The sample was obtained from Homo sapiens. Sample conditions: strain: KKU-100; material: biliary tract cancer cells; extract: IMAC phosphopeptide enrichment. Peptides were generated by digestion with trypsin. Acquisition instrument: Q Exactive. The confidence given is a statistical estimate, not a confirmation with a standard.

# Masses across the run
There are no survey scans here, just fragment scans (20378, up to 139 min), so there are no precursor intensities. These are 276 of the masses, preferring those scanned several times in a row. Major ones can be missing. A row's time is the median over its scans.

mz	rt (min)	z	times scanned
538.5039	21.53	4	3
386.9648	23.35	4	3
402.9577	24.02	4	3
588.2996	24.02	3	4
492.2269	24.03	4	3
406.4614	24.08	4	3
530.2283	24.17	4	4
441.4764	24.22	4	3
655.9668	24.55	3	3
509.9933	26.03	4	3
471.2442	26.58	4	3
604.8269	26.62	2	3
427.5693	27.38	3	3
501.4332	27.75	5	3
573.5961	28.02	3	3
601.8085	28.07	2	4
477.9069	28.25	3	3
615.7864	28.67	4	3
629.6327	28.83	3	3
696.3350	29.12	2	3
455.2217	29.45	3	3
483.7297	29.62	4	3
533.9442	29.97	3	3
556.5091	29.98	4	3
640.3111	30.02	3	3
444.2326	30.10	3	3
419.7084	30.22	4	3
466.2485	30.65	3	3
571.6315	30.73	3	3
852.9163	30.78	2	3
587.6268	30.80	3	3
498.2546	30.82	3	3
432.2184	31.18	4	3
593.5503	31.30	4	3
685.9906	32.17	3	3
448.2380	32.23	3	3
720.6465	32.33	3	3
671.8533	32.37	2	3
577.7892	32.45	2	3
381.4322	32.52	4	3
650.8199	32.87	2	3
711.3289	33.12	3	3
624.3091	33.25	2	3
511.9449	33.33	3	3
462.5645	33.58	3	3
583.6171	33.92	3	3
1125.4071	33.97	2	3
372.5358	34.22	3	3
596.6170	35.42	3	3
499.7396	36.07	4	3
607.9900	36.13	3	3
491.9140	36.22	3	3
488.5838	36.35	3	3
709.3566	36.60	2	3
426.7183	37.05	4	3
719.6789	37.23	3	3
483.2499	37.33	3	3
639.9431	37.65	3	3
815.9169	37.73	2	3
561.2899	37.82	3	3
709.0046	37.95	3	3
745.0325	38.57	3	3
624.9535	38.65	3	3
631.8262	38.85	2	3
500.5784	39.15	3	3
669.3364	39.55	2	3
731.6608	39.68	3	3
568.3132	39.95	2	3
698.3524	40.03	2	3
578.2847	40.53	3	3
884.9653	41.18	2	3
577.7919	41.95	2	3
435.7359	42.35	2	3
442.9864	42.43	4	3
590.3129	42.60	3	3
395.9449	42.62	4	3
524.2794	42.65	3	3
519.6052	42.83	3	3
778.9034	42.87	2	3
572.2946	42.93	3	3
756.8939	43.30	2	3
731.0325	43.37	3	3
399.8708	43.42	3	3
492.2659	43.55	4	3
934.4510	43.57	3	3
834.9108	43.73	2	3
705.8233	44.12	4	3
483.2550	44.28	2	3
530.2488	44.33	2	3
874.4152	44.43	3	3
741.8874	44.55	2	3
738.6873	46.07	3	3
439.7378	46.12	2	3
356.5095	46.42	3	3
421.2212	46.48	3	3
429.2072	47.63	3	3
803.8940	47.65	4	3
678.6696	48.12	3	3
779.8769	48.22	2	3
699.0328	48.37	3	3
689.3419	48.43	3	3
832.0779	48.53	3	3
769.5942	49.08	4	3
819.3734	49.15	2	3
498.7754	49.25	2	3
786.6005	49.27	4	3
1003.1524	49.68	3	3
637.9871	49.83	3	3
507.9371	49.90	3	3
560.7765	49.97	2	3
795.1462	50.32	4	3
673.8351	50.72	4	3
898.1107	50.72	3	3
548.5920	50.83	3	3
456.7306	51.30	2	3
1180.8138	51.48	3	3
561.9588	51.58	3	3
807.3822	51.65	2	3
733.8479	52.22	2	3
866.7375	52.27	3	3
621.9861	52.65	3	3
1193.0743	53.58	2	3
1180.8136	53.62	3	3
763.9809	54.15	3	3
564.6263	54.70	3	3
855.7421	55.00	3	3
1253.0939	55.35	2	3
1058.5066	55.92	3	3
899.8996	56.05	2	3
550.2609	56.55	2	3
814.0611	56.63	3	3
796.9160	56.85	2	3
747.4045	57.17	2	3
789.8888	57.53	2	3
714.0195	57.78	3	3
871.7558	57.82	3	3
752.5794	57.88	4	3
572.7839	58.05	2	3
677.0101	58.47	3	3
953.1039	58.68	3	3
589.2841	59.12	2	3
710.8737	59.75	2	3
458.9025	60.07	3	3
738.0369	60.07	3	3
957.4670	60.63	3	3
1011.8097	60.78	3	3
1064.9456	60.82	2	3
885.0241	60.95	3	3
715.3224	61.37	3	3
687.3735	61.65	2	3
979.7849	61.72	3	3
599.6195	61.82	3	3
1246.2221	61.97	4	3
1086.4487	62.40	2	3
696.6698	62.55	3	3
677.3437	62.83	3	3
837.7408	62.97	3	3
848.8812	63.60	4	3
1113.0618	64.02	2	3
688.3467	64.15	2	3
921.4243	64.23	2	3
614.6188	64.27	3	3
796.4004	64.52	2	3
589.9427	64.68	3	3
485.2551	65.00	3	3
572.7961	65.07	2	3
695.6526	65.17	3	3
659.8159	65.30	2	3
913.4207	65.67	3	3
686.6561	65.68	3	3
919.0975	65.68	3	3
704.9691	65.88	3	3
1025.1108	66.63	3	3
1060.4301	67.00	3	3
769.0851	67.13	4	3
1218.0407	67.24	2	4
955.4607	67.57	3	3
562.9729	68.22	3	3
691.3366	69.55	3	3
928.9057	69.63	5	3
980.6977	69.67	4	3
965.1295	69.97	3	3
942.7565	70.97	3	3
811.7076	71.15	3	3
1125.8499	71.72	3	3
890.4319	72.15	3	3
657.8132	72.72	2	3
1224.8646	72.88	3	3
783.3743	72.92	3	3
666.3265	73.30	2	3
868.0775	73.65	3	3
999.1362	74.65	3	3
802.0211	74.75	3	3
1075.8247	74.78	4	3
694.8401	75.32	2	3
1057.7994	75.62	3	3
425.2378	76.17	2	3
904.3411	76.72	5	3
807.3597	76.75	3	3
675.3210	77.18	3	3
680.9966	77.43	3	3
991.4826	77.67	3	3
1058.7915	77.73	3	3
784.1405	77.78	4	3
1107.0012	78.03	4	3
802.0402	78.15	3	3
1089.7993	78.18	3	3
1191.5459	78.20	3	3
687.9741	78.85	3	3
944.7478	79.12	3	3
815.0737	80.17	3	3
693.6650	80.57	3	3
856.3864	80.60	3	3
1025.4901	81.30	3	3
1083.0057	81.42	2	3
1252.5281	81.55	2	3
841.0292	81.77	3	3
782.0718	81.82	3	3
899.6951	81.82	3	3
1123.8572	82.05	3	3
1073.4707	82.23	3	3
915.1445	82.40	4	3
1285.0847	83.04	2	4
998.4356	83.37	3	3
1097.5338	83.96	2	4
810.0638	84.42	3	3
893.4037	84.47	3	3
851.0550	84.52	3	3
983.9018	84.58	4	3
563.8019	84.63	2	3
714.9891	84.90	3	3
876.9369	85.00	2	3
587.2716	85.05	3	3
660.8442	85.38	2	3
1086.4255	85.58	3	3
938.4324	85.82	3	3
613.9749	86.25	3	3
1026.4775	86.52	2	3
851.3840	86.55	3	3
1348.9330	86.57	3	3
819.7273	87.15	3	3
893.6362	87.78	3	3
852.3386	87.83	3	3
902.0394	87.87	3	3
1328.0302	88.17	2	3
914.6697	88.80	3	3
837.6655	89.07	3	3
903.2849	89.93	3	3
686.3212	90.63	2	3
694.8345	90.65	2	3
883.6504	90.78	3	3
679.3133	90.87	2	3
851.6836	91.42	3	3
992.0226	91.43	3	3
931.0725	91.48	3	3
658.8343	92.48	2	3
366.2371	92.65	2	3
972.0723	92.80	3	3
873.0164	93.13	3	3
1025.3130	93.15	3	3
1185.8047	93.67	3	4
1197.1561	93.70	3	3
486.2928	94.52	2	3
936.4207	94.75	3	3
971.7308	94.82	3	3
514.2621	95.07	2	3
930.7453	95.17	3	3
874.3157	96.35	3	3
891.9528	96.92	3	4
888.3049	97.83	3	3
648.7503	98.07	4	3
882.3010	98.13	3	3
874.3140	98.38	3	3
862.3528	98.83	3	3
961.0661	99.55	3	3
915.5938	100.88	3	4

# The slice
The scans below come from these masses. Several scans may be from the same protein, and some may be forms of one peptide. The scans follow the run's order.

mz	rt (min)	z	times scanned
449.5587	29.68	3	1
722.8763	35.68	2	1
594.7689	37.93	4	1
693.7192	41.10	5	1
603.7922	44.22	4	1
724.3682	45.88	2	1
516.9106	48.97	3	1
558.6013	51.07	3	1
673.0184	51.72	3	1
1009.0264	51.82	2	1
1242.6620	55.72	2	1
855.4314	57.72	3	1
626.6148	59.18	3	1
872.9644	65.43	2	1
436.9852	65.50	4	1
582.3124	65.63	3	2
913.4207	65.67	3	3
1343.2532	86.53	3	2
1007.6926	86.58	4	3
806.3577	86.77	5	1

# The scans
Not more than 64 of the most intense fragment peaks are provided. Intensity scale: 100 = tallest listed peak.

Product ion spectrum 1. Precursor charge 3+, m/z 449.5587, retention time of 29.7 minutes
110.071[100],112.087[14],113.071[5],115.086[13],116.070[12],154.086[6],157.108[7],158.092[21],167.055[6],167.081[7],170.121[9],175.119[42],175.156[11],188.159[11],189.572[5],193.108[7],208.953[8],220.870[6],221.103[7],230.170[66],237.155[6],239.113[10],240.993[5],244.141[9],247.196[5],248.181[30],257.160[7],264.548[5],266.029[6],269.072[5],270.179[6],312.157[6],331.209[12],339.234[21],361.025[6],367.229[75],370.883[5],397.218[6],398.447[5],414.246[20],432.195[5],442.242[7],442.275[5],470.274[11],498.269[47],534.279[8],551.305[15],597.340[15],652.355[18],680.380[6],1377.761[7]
Assigned peaks: 175.12 (y1 +R), 331.21 (y3 +GV), 367.23 (b1 +(tmt)-H), 498.27 (b2 +M), 597.34 (b3 +V), 157.11 (y1-H2O), 158.09 (y1-NH3), 257.16 (y2-NH3), 414.25 (y4-H3PO4), 551.31 (y5-H3PO4), 652.36 (y6-H3PO4), 680.38 (b4-H2O), 339.23 (a1), 470.27 (a2), 221.10 (int. TH-H2O), 239.11 (int. TH), 110.07 (immonium H), 112.09 (immonium R-NH3), 230.17 (intact tag)
Likeliest peptide: (tmt)-HMVTHT(ph)GVR
How sure: probable, 85%
Lower-ranked matches: none close

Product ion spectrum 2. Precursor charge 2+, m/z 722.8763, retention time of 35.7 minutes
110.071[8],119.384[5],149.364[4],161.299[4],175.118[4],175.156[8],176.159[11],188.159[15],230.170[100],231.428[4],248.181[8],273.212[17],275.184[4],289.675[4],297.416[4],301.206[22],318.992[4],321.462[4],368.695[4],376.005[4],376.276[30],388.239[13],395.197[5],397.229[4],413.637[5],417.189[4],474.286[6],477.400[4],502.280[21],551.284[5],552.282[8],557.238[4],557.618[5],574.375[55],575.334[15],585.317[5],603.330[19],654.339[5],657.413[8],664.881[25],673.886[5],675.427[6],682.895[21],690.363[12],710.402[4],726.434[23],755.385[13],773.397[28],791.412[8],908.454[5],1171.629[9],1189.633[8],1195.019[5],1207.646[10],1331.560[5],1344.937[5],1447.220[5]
Assigned peaks: 376.28 (y1 +K(tmt)), 574.38 (y3 +PT), 755.39 (y4 +T(ph)), 301.21 (b1 +(tmt)-A), 388.24 (b2 +S), 502.28 (b3 +N), 603.33 (b4 +T), 690.36 (b5 +S), 657.41 (y4-H3PO4), 585.32 (b4-H2O), 773.40 (b6-H3PO4), 273.21 (a1), 474.29 (a3), 575.33 (a4), 673.89 (prec-H3PO4²⁺), 230.17 (intact tag)
Likeliest peptide: (tmt)-ASNTST(ph)PTK(tmt)
How sure: probable, 85%
Lower-ranked matches: (tmt)-ASNTSTPT(ph)K(tmt) - unlikely, 10%
The doubt is over which residue is modified.

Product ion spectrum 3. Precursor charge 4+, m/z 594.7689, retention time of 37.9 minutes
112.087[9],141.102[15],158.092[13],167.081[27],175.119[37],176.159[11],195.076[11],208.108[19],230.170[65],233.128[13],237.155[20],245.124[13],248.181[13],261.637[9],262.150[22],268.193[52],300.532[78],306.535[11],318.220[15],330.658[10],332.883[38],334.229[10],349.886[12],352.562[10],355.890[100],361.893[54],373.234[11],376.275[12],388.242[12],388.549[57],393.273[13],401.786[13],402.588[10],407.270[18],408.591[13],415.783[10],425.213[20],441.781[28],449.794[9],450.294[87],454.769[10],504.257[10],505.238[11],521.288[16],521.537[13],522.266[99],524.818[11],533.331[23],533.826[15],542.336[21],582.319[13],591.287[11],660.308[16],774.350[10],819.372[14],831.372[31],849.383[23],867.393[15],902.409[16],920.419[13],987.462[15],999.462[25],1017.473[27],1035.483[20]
Assigned peaks: -
Likeliest peptide: unidentified

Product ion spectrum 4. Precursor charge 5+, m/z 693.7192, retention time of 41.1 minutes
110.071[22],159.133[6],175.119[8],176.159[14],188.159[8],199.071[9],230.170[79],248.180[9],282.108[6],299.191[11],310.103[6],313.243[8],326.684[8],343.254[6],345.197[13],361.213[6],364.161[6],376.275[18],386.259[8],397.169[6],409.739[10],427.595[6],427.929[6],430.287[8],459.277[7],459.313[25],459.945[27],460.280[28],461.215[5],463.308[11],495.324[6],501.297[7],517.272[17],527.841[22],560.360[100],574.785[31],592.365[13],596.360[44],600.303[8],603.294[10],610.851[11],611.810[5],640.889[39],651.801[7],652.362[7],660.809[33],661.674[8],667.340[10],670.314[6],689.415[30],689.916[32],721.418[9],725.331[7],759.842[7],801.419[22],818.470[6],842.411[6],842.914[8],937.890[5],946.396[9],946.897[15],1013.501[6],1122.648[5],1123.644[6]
Assigned peaks: 376.28 (y1 +K(tmt)), 463.31 (y2 +S), 560.36 (y3 +P), 459.31 (y4²⁺ +K(tmt)), 527.84 (y5²⁺ +H), 592.37 (y6²⁺ +E), 640.89 (y7²⁺ +P), 427.60 (y7³⁺), 689.42 (y8²⁺ +P), 459.95 (y8³⁺), 345.20 (b1 +(tmt)-D), 501.30 (b2 +R), 517.27 (b8-H3PO4²⁺), 574.79 (b9-H3PO4²⁺), 603.29 (b10-H3PO4²⁺), 660.81 (b11-H3PO4²⁺), 725.33 (b12-H3PO4²⁺), 364.16 (int. PEH), 461.22 (int. PPEH), 495.32 (int. HK(tmt)), 721.42 (int. PEHK(tmt)), 818.47 (int. PPEHK(tmt)), 110.07 (immonium H), 230.17 (intact tag), 427.93 (y7³⁺+i), 460.28 (y8³⁺+i), 689.92 (y8²⁺+i)
Likeliest peptide: (tmt)-DRPHASGT(ph)DGDES(ph)EEDPPEHK(tmt)PSK(tmt)
How sure: possible, 50%
Lower-ranked matches: (tmt)-DRPHAS(ph)GTDGDES(ph)EEDPPEHK(tmt)PSK(tmt) - possible, 45%
The doubt is over which residue is modified.

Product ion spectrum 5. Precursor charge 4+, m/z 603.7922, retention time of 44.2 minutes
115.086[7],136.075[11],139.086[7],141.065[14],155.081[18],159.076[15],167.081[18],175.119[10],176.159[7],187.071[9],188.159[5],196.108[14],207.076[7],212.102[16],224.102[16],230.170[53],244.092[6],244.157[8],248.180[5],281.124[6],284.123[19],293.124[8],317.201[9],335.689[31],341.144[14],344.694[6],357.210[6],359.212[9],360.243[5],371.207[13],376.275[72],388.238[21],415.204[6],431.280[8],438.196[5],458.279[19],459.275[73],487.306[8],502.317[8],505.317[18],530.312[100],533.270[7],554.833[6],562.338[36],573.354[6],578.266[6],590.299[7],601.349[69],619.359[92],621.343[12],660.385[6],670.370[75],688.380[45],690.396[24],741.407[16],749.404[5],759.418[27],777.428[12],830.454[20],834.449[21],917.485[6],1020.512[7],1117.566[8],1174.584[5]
Assigned peaks: 376.28 (y1 +K(tmt)), 505.32 (y2 +E), 562.34 (y3 +G), 619.36 (y4 +G), 690.40 (y5 +A), 777.43 (y6 +S), 834.45 (y7 +G), 1020.51 (y9 +GE), 1117.57 (y10 +P), 1174.58 (y11 +G), 317.20 (b1 +(tmt)-S), 388.24 (b2 +A), 459.28 (b3 +A), 530.31 (b4 +A), 601.35 (b5 +A), 688.38 (b6 +S), 759.42 (b7 +A), 830.45 (b8 +A), 917.49 (b9 +S), 487.31 (y2-H2O), 244.16 (y2-H2O²⁺), 670.37 (b6-H2O), 741.41 (b7-H2O), 360.24 (a2), 431.28 (a3), 502.32 (a4), 573.35 (a5), 660.39 (a6), 141.07 (int. AS-H2O), 155.08 (int. PG), 159.08 (int. AS), 187.07 (int. GE), 212.10 (int. GPG), 244.09 (int. GEG), 284.12 (int. PGE), 341.14 (int. GPGE), 438.20 (int. PGPGE), 230.17 (intact tag)
Likeliest peptide: (tmt)-SAAAASAASGS(ph)PGPGEGSAGGEK(tmt)
How sure: probable, 95%
Lower-ranked matches: none close

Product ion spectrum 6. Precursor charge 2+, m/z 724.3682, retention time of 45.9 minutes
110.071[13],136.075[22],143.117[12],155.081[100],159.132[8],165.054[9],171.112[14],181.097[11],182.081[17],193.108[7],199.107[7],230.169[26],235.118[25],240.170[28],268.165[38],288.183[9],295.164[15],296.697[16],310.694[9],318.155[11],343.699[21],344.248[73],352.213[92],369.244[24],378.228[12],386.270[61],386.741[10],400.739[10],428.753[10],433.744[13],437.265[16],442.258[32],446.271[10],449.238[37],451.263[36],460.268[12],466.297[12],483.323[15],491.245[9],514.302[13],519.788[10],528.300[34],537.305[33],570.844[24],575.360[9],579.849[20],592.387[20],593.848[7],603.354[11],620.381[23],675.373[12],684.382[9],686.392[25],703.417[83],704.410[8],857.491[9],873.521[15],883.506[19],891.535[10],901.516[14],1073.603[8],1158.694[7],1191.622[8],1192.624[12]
Assigned peaks: 182.08 (y1 +Y), 295.16 (y2 +I), 449.24 (y4 +PG), 386.27 (b1 +(tmt)-R), 483.32 (b2 +P), 620.38 (b3 +H), 466.30 (b2-NH3), 603.35 (b3-NH3), 703.42 (b4-H3PO4), 400.74 (b5-H3PO4²⁺), 901.52 (b6-H3PO4), 451.26 (b6-H3PO4²⁺), 491.25 (b6-H2O²⁺), 528.30 (b8-H3PO4²⁺), 592.39 (a3), 675.37 (prec-H3PO4²⁺), 268.17 (int. PGI), 110.07 (immonium H), 136.08 (immonium Y), 230.17 (intact tag)
Likeliest peptide: (tmt)-RPHT(ph)PTPGIY
How sure: confident, 99%
Lower-ranked matches: none close

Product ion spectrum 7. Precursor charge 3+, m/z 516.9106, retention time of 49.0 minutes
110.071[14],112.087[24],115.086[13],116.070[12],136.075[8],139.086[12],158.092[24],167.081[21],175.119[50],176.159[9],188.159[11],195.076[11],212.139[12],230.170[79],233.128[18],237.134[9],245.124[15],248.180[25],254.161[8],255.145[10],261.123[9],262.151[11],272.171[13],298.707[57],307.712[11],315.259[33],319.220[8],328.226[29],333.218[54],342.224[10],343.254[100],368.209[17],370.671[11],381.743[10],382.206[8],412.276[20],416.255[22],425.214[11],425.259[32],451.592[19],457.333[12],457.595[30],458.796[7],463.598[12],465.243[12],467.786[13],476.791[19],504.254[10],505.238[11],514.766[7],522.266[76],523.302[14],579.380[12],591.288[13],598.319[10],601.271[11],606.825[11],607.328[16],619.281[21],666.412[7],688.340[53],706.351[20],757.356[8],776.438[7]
Assigned peaks: 175.12 (y1 +R), 262.15 (y2 +S), 425.21 (y3 +Y), 522.27 (y4 +P), 343.25 (b1 +(tmt)-L), 298.71 (b3²⁺ +PR), 382.21 (b4²⁺ +S(ph)), 158.09 (y1-NH3), 245.12 (y2-NH3), 504.25 (y4-H2O), 505.24 (y4-NH3), 591.29 (y5-H3PO4), 688.34 (y6-H3PO4), 579.38 (b3-NH3), 333.22 (b4-H3PO4²⁺), 381.74 (b5-H3PO4²⁺), 465.24 (b6-H3PO4²⁺), 315.26 (a1), 233.13 (int. PY-CO), 254.16 (int. PR), 261.12 (int. PY), 112.09 (immonium R-NH3), 136.08 (immonium Y), 230.17 (intact tag)
Likeliest peptide: (tmt)-LPRS(ph)PS(ph)PYSR
How sure: confident, 99%
Lower-ranked matches: none close

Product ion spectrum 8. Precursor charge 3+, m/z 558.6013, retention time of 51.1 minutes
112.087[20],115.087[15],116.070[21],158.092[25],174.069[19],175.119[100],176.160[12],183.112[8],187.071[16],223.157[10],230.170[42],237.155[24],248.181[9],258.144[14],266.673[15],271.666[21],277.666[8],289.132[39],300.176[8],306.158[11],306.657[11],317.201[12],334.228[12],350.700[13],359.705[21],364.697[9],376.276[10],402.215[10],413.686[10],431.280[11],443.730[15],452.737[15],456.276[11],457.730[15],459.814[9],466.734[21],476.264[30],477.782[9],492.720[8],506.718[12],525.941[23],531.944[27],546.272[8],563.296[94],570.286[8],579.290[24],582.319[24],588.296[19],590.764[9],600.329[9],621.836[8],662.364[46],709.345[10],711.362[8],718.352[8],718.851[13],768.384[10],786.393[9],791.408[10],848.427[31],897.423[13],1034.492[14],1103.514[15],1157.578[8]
Assigned peaks: 175.12 (y1 +R), 306.16 (y2 +M), 476.26 (y4 +GL), 563.30 (y5 +S), 662.36 (y6 +V), 791.41 (y7 +E), 848.43 (y8 +G), 1034.49 (y10 +GE), 317.20 (b1 +(tmt)-S), 237.16 (b2²⁺ +R), 413.69 (b5²⁺ +S(ph)GE), 506.72 (b7²⁺ +GE), 158.09 (y1-NH3), 289.13 (y2-NH3), 402.22 (y3-NH3), 546.27 (y5-NH3), 1103.51 (y11-H3PO4), 456.28 (b2-NH3), 271.67 (b3-H3PO4²⁺), 300.18 (b4-H3PO4²⁺), 364.70 (b5-H3PO4²⁺), 457.73 (b7-H3PO4²⁺), 590.76 (b9-H2O²⁺), 1157.58 (b10-H3PO4), 579.29 (b10-H3PO4²⁺), 525.94 (prec-H3PO4³⁺), 187.07 (int. GE), 258.14 (int. SGL), 112.09 (immonium R-NH3), 230.17 (intact tag)
Likeliest peptide: (tmt)-SRS(ph)GEGEVSGLMR
How sure: confident, 99%
Lower-ranked matches: none close

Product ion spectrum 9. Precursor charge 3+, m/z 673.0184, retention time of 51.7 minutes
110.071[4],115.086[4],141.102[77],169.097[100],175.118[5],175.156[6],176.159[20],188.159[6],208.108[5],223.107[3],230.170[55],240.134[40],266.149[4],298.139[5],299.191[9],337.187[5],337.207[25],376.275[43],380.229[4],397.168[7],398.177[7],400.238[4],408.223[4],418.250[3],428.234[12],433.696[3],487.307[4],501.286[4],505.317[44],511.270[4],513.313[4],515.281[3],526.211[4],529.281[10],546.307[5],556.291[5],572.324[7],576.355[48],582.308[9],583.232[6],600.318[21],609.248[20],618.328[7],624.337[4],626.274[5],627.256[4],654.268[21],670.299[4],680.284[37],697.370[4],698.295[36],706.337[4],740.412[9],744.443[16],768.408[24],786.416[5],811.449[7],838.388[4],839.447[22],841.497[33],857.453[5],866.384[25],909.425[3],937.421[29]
Assigned peaks: 376.28 (y1 +K(tmt)), 505.32 (y2 +E), 576.36 (y3 +A), 337.21 (y4²⁺ +P), 744.44 (y5 +A), 841.50 (y6 +P), 397.17 (b1 +(tmt)-S(ph)), 526.21 (b2 +E), 627.26 (b3 +T), 698.30 (b4 +A), 866.38 (b6 +PA), 937.42 (b7 +A), 487.31 (y2-H2O), 428.23 (b2-H3PO4), 529.28 (b3-H3PO4), 609.25 (b3-H2O), 600.32 (b4-H3PO4), 680.28 (b4-H2O), 697.37 (b5-H3PO4), 768.41 (b6-H3PO4), 839.45 (b7-H3PO4), 670.30 (a4), 838.39 (a6), 909.43 (a7), 141.10 (int. AP-CO), 169.10 (int. AP), 240.13 (int. APA), 266.15 (int. PAP), 298.14 (int. PAE), 337.19 (int. PAAP), 408.22 (int. PAAPA), 230.17 (intact tag)
Likeliest peptide: (tmt)-S(ph)ETAPAAPAAPAPAEK(tmt)
How sure: confident, 99%
Lower-ranked matches: none close

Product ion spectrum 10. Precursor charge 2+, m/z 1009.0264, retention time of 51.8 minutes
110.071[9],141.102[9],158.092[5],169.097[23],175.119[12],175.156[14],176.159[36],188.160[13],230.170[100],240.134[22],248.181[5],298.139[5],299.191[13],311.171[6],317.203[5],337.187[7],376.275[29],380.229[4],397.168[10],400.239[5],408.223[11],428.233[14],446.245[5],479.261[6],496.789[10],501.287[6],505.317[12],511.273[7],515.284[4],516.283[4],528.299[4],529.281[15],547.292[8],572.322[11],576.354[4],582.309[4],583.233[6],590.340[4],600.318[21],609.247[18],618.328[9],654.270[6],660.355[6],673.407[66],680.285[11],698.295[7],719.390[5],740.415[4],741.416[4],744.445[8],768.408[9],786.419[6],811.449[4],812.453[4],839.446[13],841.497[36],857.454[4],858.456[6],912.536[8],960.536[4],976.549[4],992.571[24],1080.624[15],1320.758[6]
Same neutral mass as scan 9, at another charge and at about the same time. The peaks in common include scan 9's b1, b4, y1, y2, y3, y5 and y6.
Assigned peaks: 376.28 (y1 +K(tmt)), 505.32 (y2 +E), 576.35 (y3 +A), 673.41 (y4 +P), 744.45 (y5 +A), 841.50 (y6 +P), 912.54 (y7 +A), 1080.62 (y9 +PA), 397.17 (b1 +(tmt)-S(ph)), 698.30 (b4 +ETA), 428.23 (b2-H3PO4), 529.28 (b3-H3PO4), 609.25 (b3-H2O), 600.32 (b4-H3PO4), 680.29 (b4-H2O), 768.41 (b6-H3PO4), 839.45 (b7-H3PO4), 240.13 (int. APA), 298.14 (int. PAE), 311.17 (int. APAA), 337.19 (int. PAAP), 408.22 (int. PAAPA), 479.26 (int. PAAPAA), 230.17 (intact tag)
Likeliest peptide: (tmt)-S(ph)ETAPAAPAAPAPAEK(tmt)
How sure: probable, 95%
Lower-ranked matches: (tmt)-SET(ph)APAAPAAPAPAEK(tmt) - unlikely, 5%
The doubt is over which residue is modified.

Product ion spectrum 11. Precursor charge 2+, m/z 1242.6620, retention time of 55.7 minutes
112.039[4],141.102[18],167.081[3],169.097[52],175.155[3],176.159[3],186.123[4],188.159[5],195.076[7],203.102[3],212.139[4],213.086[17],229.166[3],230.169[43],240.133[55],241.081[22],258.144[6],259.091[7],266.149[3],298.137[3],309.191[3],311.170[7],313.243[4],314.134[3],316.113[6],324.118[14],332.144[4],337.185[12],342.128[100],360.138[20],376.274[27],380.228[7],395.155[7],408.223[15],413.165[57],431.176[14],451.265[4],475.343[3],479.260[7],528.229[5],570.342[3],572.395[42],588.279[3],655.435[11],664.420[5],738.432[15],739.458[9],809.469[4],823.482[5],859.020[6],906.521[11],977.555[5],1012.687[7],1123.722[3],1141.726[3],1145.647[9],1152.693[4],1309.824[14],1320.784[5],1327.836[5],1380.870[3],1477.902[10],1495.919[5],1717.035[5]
Assigned peaks: 376.27 (y1 +K(tmt)), 475.34 (y2 +V), 572.40 (y3 +P), 259.09 (b2 +(ac)-SE), 360.14 (b3 +T), 431.18 (b4 +A), 528.23 (b5 +P), 655.44 (y4-H3PO4), 1012.69 (y5-H3PO4), 1141.73 (y6-H3PO4), 1309.82 (y8-H3PO4), 1477.90 (y10-H3PO4), 739.46 (y10-H3PO4²⁺), 1717.04 (y13-H3PO4), 859.02 (y13-H3PO4²⁺), 241.08 (b2-H2O), 342.13 (b3-H2O), 413.17 (b4-H2O), 332.14 (a3), 141.10 (int. AP-CO), 169.10 (int. AP), 240.13 (int. APA), 266.15 (int. PAP), 298.14 (int. PAE), 311.17 (int. APAA), 337.19 (int. PAAP), 408.22 (int. PAAPA), 479.26 (int. PAAPAA), 823.48 (int. PAPAEK(tmt)), 230.17 (intact tag)
Likeliest peptide: (ac)-SETAPAAPAAPAPAEK(tmt)T(ph)PVK(tmt)
How sure: confident, 99%
Lower-ranked matches: none close

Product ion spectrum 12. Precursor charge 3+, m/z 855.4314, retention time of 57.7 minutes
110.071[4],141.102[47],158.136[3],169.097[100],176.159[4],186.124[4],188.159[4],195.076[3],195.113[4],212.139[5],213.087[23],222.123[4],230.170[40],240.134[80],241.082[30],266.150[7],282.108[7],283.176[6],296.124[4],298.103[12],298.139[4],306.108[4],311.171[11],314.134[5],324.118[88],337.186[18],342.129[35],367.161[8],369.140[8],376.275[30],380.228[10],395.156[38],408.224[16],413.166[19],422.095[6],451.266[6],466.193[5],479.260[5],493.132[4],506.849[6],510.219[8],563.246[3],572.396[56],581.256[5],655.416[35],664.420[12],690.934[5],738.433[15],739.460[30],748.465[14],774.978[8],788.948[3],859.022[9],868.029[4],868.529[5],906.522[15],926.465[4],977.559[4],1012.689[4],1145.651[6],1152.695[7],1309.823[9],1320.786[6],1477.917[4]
Assigned peaks: 376.28 (y1 +K(tmt)), 572.40 (y3 +PV), 1012.69 (y5-H3PO4), 506.85 (y5-H3PO4²⁺), 1309.82 (y8-H3PO4), 655.42 (y8-H3PO4²⁺), 690.93 (y9-H3PO4²⁺), 1477.92 (y10-H3PO4), 739.46 (y10-H3PO4²⁺), 774.98 (y11-H3PO4²⁺), 859.02 (y13-H3PO4²⁺), 241.08 (b2-H3PO4), 342.13 (b3-H3PO4), 422.10 (b3-H2O), 413.17 (b4-H3PO4), 493.13 (b4-H2O), 510.22 (b5-H3PO4), 581.26 (b6-H3PO4), 240.13 (int. APA), 266.15 (int. PAP), 298.14 (int. PAE), 311.17 (int. APAA), 337.19 (int. PAAP), 408.22 (int. PAAPA), 479.26 (int. PAAPAA), 230.17 (intact tag)
Likeliest peptide: (ac)-S(ph)ETAPAAPAAPAPAEK(tmt)T(ph)PVK(tmt)
How sure: probable, 95%
Lower-ranked matches: none close

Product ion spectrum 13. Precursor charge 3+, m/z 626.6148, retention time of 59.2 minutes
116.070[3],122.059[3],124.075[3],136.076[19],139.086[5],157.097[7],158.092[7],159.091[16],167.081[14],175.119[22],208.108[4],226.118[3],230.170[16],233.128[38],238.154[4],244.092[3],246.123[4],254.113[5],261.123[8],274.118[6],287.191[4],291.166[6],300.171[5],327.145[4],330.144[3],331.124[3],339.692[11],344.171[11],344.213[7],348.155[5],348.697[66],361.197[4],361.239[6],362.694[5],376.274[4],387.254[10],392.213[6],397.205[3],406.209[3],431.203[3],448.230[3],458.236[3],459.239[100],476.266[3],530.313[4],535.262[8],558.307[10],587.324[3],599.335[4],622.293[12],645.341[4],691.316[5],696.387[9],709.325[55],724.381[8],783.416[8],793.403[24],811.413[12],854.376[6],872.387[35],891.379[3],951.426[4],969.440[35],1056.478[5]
Assigned peaks: 175.12 (y1 +R), 361.20 (y2 +W), 448.23 (y3 +S), 535.26 (y4 +S), 622.29 (y5 +S), 709.33 (y6 +S), 872.39 (y7 +Y), 969.44 (y8 +P), 1056.48 (y9 +S), 287.19 (b1 +(tmt)-G), 344.21 (b2 +G), 459.24 (b3 +D), 558.31 (b4 +V), 158.09 (y1-NH3), 344.17 (y2-NH3), 431.20 (y3-NH3), 691.32 (y6-H2O), 854.38 (y7-H2O), 951.43 (y8-H2O), 724.38 (b6-H3PO4), 811.41 (b7-H3PO4), 891.38 (b7-H2O), 530.31 (a4), 233.13 (int. PY-CO), 246.12 (int. SW-CO), 261.12 (int. PY), 274.12 (int. SW), 330.14 (int. SPY-H2O), 348.16 (int. SPY), 136.08 (immonium Y), 159.09 (immonium W), 230.17 (intact tag)
Likeliest peptide: (tmt)-GGDVS(ph)PSPYSSSSWR
How sure: probable, 95%
Lower-ranked matches: none close

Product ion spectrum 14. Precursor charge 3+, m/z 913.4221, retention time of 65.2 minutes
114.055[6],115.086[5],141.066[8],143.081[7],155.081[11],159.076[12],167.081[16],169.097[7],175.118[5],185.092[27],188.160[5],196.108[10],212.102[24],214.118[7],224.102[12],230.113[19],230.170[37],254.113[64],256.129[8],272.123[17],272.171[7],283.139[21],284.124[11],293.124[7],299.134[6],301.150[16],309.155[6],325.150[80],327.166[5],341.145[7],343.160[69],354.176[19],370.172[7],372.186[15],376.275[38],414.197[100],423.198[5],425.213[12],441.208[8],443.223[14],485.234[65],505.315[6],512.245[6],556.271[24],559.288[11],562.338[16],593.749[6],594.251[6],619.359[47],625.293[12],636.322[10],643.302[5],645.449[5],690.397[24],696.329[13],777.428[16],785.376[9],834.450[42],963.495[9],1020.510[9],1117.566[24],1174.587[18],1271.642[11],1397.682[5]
Against scan 5, this peptide measures about 326.10 Da heavier. Recurring here: that scan's y3, y4, y5, y6, y7, y9, y10 and y11. Shifted by that mass: scan 5's b1 to 643.30 (b8 here), b3 to 785.38 (b10 here).
Assigned peaks: 376.28 (y1 +K(tmt)), 505.32 (y2 +E), 562.34 (y3 +G), 619.36 (y4 +G), 690.40 (y5 +A), 777.43 (y6 +S), 834.45 (y7 +G), 963.50 (y8 +E), 1020.51 (y9 +G), 1117.57 (y10 +P), 559.29 (y10²⁺), 1174.59 (y11 +G), 1271.64 (y12 +P), 636.32 (y12²⁺), 114.06 (b1 +(ac)-A), 185.09 (b2 +A), 272.12 (b3 +S), 343.16 (b4 +A), 414.20 (b5 +A), 485.23 (b6 +A), 556.27 (b7 +A), 643.30 (b8 +S), 785.38 (b10 +AA), 1397.68 (y14-H3PO4), 167.08 (b2-H2O), 254.11 (b3-H2O), 325.15 (b4-H2O), 625.29 (b8-H2O), 696.33 (b9-H2O), 115.09 (int. AA-CO), 141.07 (int. AS-H2O), 143.08 (int. AA), 155.08 (int. PG), 159.08 (int. AS), 212.10 (int. GPG), 214.12 (int. AAA), 230.11 (int. ASA), 284.12 (int. PGE), 301.15 (int. ASAA), 309.16 (int. PGPG), 341.15 (int. GPGE), 230.17 (intact tag)
Likeliest peptide: (ac)-AASAAAASAAAASAASGS(ph)PGPGEGSAGGEK(tmt)
How sure: likely, 65%
Lower-ranked matches: (ac)-AASAAAASAAAAS(ph)AASGSPGPGEGSAGGEK(tmt) - unlikely, 20%; (ac)-AASAAAASAAAASAAS(ph)GSPGPGEGSAGGEK(tmt) - unlikely, 10%
The doubt is over which residue is modified.

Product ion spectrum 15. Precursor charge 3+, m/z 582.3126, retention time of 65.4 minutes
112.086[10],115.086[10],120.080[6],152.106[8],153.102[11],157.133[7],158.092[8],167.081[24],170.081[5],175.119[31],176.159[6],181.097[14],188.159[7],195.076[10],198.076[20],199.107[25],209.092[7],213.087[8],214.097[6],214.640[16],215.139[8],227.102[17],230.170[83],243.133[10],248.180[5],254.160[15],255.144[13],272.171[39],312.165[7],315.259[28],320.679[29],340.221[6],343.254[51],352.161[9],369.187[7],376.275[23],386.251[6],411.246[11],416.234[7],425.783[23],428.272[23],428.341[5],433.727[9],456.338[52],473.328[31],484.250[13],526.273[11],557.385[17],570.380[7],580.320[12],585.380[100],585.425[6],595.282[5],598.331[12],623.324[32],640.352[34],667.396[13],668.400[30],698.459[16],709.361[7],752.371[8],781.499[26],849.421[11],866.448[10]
Assigned peaks: 175.12 (y1 +R), 272.17 (y2 +P), 428.27 (y3 +R), 214.64 (y3²⁺), 640.35 (y5 +PD), 320.68 (y5²⁺), 866.45 (y7 +PE), 433.73 (y7²⁺), 343.25 (b1 +(tmt)-I), 456.34 (b2 +L), 585.38 (b3 +E), 698.46 (b4 +L), 158.09 (y1-NH3), 254.16 (y2-H2O), 255.14 (y2-NH3), 411.25 (y3-NH3), 526.27 (y4-NH3), 623.32 (y5-NH3), 312.17 (y5-NH3²⁺), 752.37 (y6-NH3), 849.42 (y7-NH3), 781.50 (b5-H3PO4), 315.26 (a1), 428.34 (a2), 557.39 (a3), 199.11 (int. PE-CO), 209.09 (int. PE-H2O), 213.09 (int. PD), 215.14 (int. LE-CO), 227.10 (int. PE), 243.13 (int. LE), 369.19 (int. PDR), 595.28 (int. PEPDR), 112.09 (immonium R-NH3), 230.17 (intact tag)
Likeliest peptide: (tmt)-ILELT(ph)PEPDRPR
How sure: confident, 99%
Lower-ranked matches: none close

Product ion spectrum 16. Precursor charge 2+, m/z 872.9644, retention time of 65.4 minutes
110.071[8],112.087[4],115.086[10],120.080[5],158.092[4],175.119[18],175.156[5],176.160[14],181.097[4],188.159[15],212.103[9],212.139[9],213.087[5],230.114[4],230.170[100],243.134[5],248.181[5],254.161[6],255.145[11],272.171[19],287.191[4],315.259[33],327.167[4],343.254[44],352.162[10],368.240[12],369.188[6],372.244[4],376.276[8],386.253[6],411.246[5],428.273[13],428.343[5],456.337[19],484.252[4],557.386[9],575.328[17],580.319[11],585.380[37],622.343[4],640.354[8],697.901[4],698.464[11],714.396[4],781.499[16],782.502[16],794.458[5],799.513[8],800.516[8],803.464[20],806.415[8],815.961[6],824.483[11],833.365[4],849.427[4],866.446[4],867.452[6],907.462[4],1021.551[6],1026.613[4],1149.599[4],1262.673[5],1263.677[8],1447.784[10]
Same neutral mass as scan 15, in a different charge state and at about the same time. Recurring here: that scan's b2, b3, b4, y1, y2, y3, y5 and y7.
Assigned peaks: 175.12 (y1 +R), 272.17 (y2 +P), 428.27 (y3 +R), 640.35 (y5 +PD), 866.45 (y7 +PE), 343.25 (b1 +(tmt)-I), 456.34 (b2 +L), 585.38 (b3 +E), 698.46 (b4 +L), 158.09 (y1-NH3), 254.16 (y2-H2O), 255.15 (y2-NH3), 411.25 (y3-NH3), 622.34 (y5-H2O), 849.43 (y7-NH3), 781.50 (b5-H3PO4), 315.26 (a1), 428.34 (a2), 557.39 (a3), 369.19 (int. PDR), 112.09 (immonium R-NH3), 230.17 (intact tag), 782.50 (b5-H3PO4+i)
Likeliest peptide: (tmt)-ILELT(ph)PEPDRPR
How sure: confident, 99%
Lower-ranked matches: none close

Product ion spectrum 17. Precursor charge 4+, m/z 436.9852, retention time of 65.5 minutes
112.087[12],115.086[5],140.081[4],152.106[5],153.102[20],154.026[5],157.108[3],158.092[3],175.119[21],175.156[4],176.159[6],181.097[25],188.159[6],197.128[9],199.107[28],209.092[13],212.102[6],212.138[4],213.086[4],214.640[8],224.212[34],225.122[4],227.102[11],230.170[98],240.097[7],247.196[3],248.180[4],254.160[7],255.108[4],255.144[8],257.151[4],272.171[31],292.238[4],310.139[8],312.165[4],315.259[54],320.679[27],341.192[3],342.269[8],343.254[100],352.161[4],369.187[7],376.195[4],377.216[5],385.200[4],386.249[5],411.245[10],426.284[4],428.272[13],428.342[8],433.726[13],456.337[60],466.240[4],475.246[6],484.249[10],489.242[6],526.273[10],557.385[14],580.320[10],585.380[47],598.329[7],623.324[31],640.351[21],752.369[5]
Same neutral mass as scan 16, at another charge and at about the same time. The peaks in common include that scan's b1, b2, b3, y1, y2, y3 and y5.
Assigned peaks: 175.12 (y1 +R), 272.17 (y2 +P), 428.27 (y3 +R), 214.64 (y3²⁺), 640.35 (y5 +PD), 320.68 (y5²⁺), 385.20 (y6²⁺ +E), 433.73 (y7²⁺ +P), 343.25 (b1 +(tmt)-I), 456.34 (b2 +L), 585.38 (b3 +E), 157.11 (y1-H2O), 158.09 (y1-NH3), 254.16 (y2-H2O), 255.14 (y2-NH3), 411.25 (y3-NH3), 526.27 (y4-NH3), 623.32 (y5-NH3), 312.17 (y5-NH3²⁺), 752.37 (y6-NH3), 376.20 (y6-H2O²⁺), 475.25 (y8-H3PO4²⁺), 315.26 (a1), 428.34 (a2), 557.39 (a3), 199.11 (int. PE-CO), 209.09 (int. PE-H2O), 213.09 (int. PD), 227.10 (int. PE), 369.19 (int. PDR), 466.24 (int. PDRP), 112.09 (immonium R-NH3), 230.17 (intact tag)
Likeliest peptide: (tmt)-ILELT(ph)PEPDRPR
How sure: confident, 99%
Lower-ranked matches: none close

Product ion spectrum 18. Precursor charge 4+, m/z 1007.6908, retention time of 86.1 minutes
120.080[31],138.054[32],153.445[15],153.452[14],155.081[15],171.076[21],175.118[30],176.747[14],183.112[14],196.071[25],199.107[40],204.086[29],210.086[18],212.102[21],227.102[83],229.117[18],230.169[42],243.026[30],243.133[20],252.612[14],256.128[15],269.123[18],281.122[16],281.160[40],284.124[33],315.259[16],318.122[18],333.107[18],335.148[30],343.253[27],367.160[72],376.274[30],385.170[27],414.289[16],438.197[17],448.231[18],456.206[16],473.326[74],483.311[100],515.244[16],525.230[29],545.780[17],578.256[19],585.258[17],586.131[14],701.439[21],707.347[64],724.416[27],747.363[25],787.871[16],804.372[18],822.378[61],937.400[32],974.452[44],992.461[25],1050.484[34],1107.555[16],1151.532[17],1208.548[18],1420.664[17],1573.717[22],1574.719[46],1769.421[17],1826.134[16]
Assigned peaks: 175.12 (y1 +R), 335.15 (y2 +C(cam)), 448.23 (y3 +I), 707.35 (y6 +SAT), 822.38 (y7 +D), 937.40 (y8 +D), 1050.48 (y9 +L), 1151.53 (y10 +T), 1208.55 (y11 +G), 1573.72 (y16), 343.25 (b1 +(tmt)-L), 414.29 (b2 +A), 318.12 (y2-NH3), 1420.66 (y30-H3PO4²⁺), 483.31 (b3-H3PO4), 747.36 (b5-H2O), 724.42 (b6-H3PO4), 992.46 (b8-H3PO4), 315.26 (a1), 212.10 (int. PGG), 256.13 (int. SAP), 269.12 (int. PGGG), 284.12 (int. PEG), 385.17 (int. PEGT), 230.17 (intact tag)
Likeliest peptide: (tmt)-LAS(ph)PSGS(ph)TSS(ph)GLEVVAPEGTSAPGGGPGTLDDSATIC(cam)R
How sure: unlikely, 20%
Lower-ranked matches: (tmt)-LAS(ph)PSGS(ph)TS(ph)SGLEVVAPEGTSAPGGGPGTLDDSATIC(cam)R - unlikely, 15%; (tmt)-LAS(ph)PS(ph)GSTSS(ph)GLEVVAPEGTSAPGGGPGTLDDSATIC(cam)R - unlikely, 15%; (tmt)-LAS(ph)PSGS(ph)TSSGLEVVAPEGTS(ph)APGGGPGTLDDSATIC(cam)R - unlikely, 10%
The doubt is over which residue is modified.

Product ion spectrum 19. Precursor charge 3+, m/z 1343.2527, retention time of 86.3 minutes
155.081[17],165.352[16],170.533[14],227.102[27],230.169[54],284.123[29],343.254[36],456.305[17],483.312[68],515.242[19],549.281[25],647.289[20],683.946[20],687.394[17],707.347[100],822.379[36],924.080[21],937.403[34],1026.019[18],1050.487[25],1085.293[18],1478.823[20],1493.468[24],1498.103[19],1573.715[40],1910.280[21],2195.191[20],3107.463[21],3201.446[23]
Assigned peaks: 549.28 (y4), 707.35 (y6 +SA), 822.38 (y7 +D), 937.40 (y8 +D), 1050.49 (y9 +L), 1573.72 (y16), 343.25 (b1 +(tmt)-L), 483.31 (b3-H3PO4), 155.08 (int. PG), 227.10 (int. PE), 284.12 (int. PEG), 230.17 (intact tag)
Likeliest peptide: (tmt)-LAS(ph)PSGS(ph)TSSGLEVVAPEGTS(ph)APGGGPGTLDDSATIC(cam)R
How sure: unlikely, 10%
Lower-ranked matches: (tmt)-LAS(ph)PS(ph)GSTSSGLEVVAPEGTS(ph)APGGGPGTLDDSATIC(cam)R - unlikely, 5%; (tmt)-LAS(ph)PSGS(ph)TSSGLEVVAPEGT(ph)SAPGGGPGTLDDSATIC(cam)R - unlikely, 5%; (tmt)-LAS(ph)PS(ph)GSTSSGLEVVAPEGT(ph)SAPGGGPGTLDDSATIC(cam)R - unlikely, 5%
The doubt is over which residue is modified.

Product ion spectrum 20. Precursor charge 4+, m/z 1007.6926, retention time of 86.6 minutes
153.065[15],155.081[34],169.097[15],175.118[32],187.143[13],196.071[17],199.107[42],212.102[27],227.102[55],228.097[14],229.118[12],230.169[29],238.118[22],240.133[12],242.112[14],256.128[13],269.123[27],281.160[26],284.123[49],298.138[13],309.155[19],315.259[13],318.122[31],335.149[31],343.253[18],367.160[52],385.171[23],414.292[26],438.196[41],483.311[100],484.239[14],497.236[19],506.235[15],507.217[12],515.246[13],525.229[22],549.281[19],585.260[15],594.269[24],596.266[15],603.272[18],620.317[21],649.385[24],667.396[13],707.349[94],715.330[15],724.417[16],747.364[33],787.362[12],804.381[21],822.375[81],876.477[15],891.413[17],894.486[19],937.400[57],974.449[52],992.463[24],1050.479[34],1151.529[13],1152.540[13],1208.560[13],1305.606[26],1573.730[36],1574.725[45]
Assigned peaks: 175.12 (y1 +R), 335.15 (y2 +C(cam)), 549.28 (y4 +TI), 620.32 (y5 +A), 707.35 (y6 +S), 822.38 (y7 +D), 937.40 (y8 +D), 1050.48 (y9 +L), 1151.53 (y10 +T), 1208.56 (y11 +G), 1305.61 (y12 +P), 1573.73 (y16), 787.36 (y16²⁺), 343.25 (b1 +(tmt)-L), 414.29 (b2 +A), 318.12 (y2-NH3), 596.27 (y11-NH3²⁺), 483.31 (b3-H3PO4), 667.40 (b5-H3PO4), 747.36 (b5-H2O), 724.42 (b6-H3PO4), 804.38 (b6-H2O), 891.41 (b7-H3PO4), 992.46 (b8-H3PO4), 315.26 (a1), 155.08 (int. PG), 169.10 (int. AP), 199.11 (int. PE-CO), 212.10 (int. PGG), 227.10 (int. PE), 229.12 (int. EV), 238.12 (int. SAP-H2O), 242.11 (int. PSG), 256.13 (int. SAP), 269.12 (int. PGGG), 284.12 (int. PEG), 298.14 (int. APE), 385.17 (int. PEGT), 484.24 (int. PGTLD), 230.17 (intact tag), 1152.54 (y10+i), 1574.73 (y16+i)
Likeliest peptide: (tmt)-LAS(ph)PSGS(ph)TSS(ph)GLEVVAPEGTSAPGGGPGTLDDSATIC(cam)R
How sure: possible, 40%
Lower-ranked matches: (tmt)-LAS(ph)PSGS(ph)TS(ph)SGLEVVAPEGTSAPGGGPGTLDDSATIC(cam)R - unlikely, 30%; (tmt)-LAS(ph)PSGS(ph)TSSGLEVVAPEGTS(ph)APGGGPGTLDDSATIC(cam)R - unlikely, 10%; (tmt)-LAS(ph)PSGS(ph)TSSGLEVVAPEGT(ph)SAPGGGPGTLDDSATIC(cam)R - unlikely, 10%
The doubt is over which residue is modified.

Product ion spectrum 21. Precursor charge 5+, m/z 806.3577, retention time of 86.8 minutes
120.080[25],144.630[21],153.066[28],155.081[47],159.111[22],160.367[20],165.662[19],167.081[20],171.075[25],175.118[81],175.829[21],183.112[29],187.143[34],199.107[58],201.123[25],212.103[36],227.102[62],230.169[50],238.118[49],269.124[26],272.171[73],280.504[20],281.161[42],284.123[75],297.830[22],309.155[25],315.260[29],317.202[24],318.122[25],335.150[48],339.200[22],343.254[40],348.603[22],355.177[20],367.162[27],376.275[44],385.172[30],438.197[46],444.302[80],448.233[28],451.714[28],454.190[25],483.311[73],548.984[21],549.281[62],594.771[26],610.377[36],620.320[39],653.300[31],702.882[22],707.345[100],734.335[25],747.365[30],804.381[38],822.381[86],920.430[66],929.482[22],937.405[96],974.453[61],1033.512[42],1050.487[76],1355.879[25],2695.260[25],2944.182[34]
Assigned peaks: 175.12 (y1 +R), 335.15 (y2 +C(cam)), 448.23 (y3 +I), 549.28 (y4 +T), 620.32 (y5 +A), 707.35 (y6 +S), 822.38 (y7 +D), 937.41 (y8 +D), 1050.49 (y9 +L), 343.25 (b1 +(tmt)-L), 318.12 (y2-NH3), 483.31 (b3-H3PO4), 747.37 (b5-H3PO4), 804.38 (b6-H3PO4), 315.26 (a1), 212.10 (int. PGG), 269.12 (int. PGGG), 284.12 (int. PEG), 385.17 (int. PEGT), 230.17 (intact tag)
Likeliest peptide: (tmt)-LAS(ph)PS(ph)GS(ph)TSSGLEVVAPEGTSAPGGGPGTLDDSATIC(cam)R
How sure: possible, 55%
Lower-ranked matches: (tmt)-LAS(ph)PS(ph)GST(ph)SSGLEVVAPEGTSAPGGGPGTLDDSATIC(cam)R - unlikely, 30%
The doubt is over which residue is modified.

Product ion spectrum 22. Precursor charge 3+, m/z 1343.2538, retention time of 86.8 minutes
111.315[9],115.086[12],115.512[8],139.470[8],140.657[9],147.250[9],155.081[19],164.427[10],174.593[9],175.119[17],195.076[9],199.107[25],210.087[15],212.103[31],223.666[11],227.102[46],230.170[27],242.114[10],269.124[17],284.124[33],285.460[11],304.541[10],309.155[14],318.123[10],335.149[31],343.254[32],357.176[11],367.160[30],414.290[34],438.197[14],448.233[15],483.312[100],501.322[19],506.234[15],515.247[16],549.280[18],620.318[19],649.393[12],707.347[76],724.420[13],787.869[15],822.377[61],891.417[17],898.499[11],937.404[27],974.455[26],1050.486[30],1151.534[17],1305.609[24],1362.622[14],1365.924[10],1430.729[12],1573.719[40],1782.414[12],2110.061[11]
Assigned peaks: 175.12 (y1 +R), 335.15 (y2 +C(cam)), 448.23 (y3 +I), 549.28 (y4 +T), 620.32 (y5 +A), 707.35 (y6 +S), 822.38 (y7 +D), 937.40 (y8 +D), 1050.49 (y9 +L), 1151.53 (y10 +T), 1305.61 (y12 +PG), 1362.62 (y13 +G), 1573.72 (y16 +PGG), 343.25 (b1 +(tmt)-L), 414.29 (b2 +A), 501.32 (b3 +S), 318.12 (y2-NH3), 483.31 (b3-H2O), 724.42 (b6-H3PO4), 891.42 (b7-H3PO4), 155.08 (int. PG), 199.11 (int. PE-CO), 212.10 (int. PGG), 227.10 (int. PE), 269.12 (int. PGGG), 284.12 (int. PEG), 230.17 (intact tag)
Likeliest peptide: (tmt)-LASPS(ph)GS(ph)TSSGLEVVAPEGTS(ph)APGGGPGTLDDSATIC(cam)R
How sure: unlikely, 20%
Lower-ranked matches: (tmt)-LASPS(ph)GS(ph)TSSGLEVVAPEGT(ph)SAPGGGPGTLDDSATIC(cam)R - unlikely, 15%; (tmt)-LASPS(ph)GS(ph)TSS(ph)GLEVVAPEGTSAPGGGPGTLDDSATIC(cam)R - unlikely, 10%; (tmt)-LAS(ph)PSGS(ph)T(ph)SSGLEVVAPEGTSAPGGGPGTLDDSATIC(cam)R - unlikely, 10%
The doubt is over which residue is modified.

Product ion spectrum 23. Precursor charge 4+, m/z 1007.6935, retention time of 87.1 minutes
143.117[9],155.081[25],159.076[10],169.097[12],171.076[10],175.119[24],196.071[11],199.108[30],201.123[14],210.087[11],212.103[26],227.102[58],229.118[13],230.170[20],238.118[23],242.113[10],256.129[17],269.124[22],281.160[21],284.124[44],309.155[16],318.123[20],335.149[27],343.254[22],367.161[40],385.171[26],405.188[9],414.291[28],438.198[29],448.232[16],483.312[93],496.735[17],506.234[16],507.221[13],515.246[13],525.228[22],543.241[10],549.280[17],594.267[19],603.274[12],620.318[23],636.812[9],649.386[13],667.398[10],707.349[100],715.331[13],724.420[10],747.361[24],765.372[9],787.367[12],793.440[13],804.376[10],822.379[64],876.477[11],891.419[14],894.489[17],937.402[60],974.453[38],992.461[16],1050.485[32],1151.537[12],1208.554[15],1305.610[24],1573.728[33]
Assigned peaks: 175.12 (y1 +R), 335.15 (y2 +C(cam)), 448.23 (y3 +I), 549.28 (y4 +T), 620.32 (y5 +A), 707.35 (y6 +S), 822.38 (y7 +D), 937.40 (y8 +D), 1050.49 (y9 +L), 1151.54 (y10 +T), 1208.55 (y11 +G), 1305.61 (y12 +P), 1573.73 (y16), 787.37 (y16²⁺), 343.25 (b1 +(tmt)-L), 414.29 (b2 +A), 765.37 (b5 +S(ph)PS), 318.12 (y2-NH3), 483.31 (b3-H3PO4), 667.40 (b5-H3PO4), 747.36 (b5-H2O), 724.42 (b6-H3PO4), 891.42 (b7-H3PO4), 992.46 (b8-H3PO4), 155.08 (int. PG), 159.08 (int. GT), 169.10 (int. AP), 199.11 (int. PE-CO), 201.12 (int. EV-CO), 212.10 (int. PGG), 227.10 (int. PE), 229.12 (int. EV), 238.12 (int. SAP-H2O), 242.11 (int. PSG), 256.13 (int. SAP), 269.12 (int. PGGG), 284.12 (int. PEG), 385.17 (int. PEGT), 543.24 (int. PEGTSA), 230.17 (intact tag)
Likeliest peptide: (tmt)-LAS(ph)PSGS(ph)TSS(ph)GLEVVAPEGTSAPGGGPGTLDDSATIC(cam)R
How sure: unlikely, 30%
Lower-ranked matches: (tmt)-LAS(ph)PSGS(ph)TS(ph)SGLEVVAPEGTSAPGGGPGTLDDSATIC(cam)R - unlikely, 30%; (tmt)-LAS(ph)PSGS(ph)TSSGLEVVAPEGTS(ph)APGGGPGTLDDSATIC(cam)R - unlikely, 15%; (tmt)-LAS(ph)PSGS(ph)TSSGLEVVAPEGT(ph)SAPGGGPGTLDDSATIC(cam)R - unlikely, 10%
The doubt is over which residue is modified.

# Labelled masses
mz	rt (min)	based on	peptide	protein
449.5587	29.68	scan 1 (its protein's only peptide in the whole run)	(tmt)-HMVTHT(ph)GVR	ZBTB45 (or a close relative) (rests on one peptide)
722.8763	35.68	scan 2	(tmt)-ASNTST(ph)PTK(tmt) (site uncertain)	CDK13
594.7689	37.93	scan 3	unknown	-
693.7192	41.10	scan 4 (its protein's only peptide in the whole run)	(tmt)-DRPHASGT(ph)DGDES(ph)EEDPPEHK(tmt)PSK(tmt) (site uncertain)	TGS1 (rests on one peptide)
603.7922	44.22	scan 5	(tmt)-SAAAASAASGS(ph)PGPGEGSAGGEK(tmt)	TRIM28
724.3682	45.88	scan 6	(tmt)-RPHT(ph)PTPGIY	TRA2B
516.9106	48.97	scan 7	(tmt)-LPRS(ph)PS(ph)PYSR	CDK13
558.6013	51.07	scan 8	(tmt)-SRS(ph)GEGEVSGLMR	TRIM28
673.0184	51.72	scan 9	(tmt)-S(ph)ETAPAAPAAPAPAEK(tmt)	H1-4
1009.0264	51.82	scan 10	(tmt)-S(ph)ETAPAAPAAPAPAEK(tmt) (site uncertain)	H1-4
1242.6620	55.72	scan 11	(ac)-SETAPAAPAAPAPAEK(tmt)T(ph)PVK(tmt)	H1-4
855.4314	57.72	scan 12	(ac)-S(ph)ETAPAAPAAPAPAEK(tmt)T(ph)PVK(tmt)	H1-4
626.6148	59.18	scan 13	(tmt)-GGDVS(ph)PSPYSSSSWR	CDK13
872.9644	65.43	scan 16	(tmt)-ILELT(ph)PEPDRPR	CDK13
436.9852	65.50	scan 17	(tmt)-ILELT(ph)PEPDRPR	CDK13
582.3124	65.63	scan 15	(tmt)-ILELT(ph)PEPDRPR	CDK13
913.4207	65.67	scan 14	(ac)-AASAAAASAAAASAASGS(ph)PGPGEGSAGGEK(tmt) (site uncertain)	TRIM28
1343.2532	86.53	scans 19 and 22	(tmt)-LASPS(ph)GS(ph)TSSGLEVVAPEGTS(ph)APGGGPGTLDDSATIC(cam)R (only a guess)	TRIM28, if the peptide is right
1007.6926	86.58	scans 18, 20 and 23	(tmt)-LAS(ph)PSGS(ph)TSS(ph)GLEVVAPEGTSAPGGGPGTLDDSATIC(cam)R (site uncertain)	TRIM28
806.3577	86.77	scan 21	(tmt)-LAS(ph)PS(ph)GS(ph)TSSGLEVVAPEGTSAPGGGPGTLDDSATIC(cam)R (site uncertain)	TRIM28

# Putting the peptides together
- Scans 2, 7, 13, 15, 16 and 17: 4 peptides of Cyclin-dependent kinase 13 (CDK13, Q14004). These scans cover residues 355-364, 379-393, 489-497 and 1242-1253 of its 1512 residues.
- Scans 5, 8, 14, 20, 21 and 23: 4 peptides of Transcription intermediary factor 1-beta (TRIM28, Q13263). These scans cover residues 2-31, 471-483 and 592-629 of its 835 residues. Scans 18, 19 and 22 may belong here too.
- Scans 9, 10, 11 and 12: 2 peptides of Histone H1.4 (H1-4, P10412). These scans cover residues 2-21 of its 219 residues.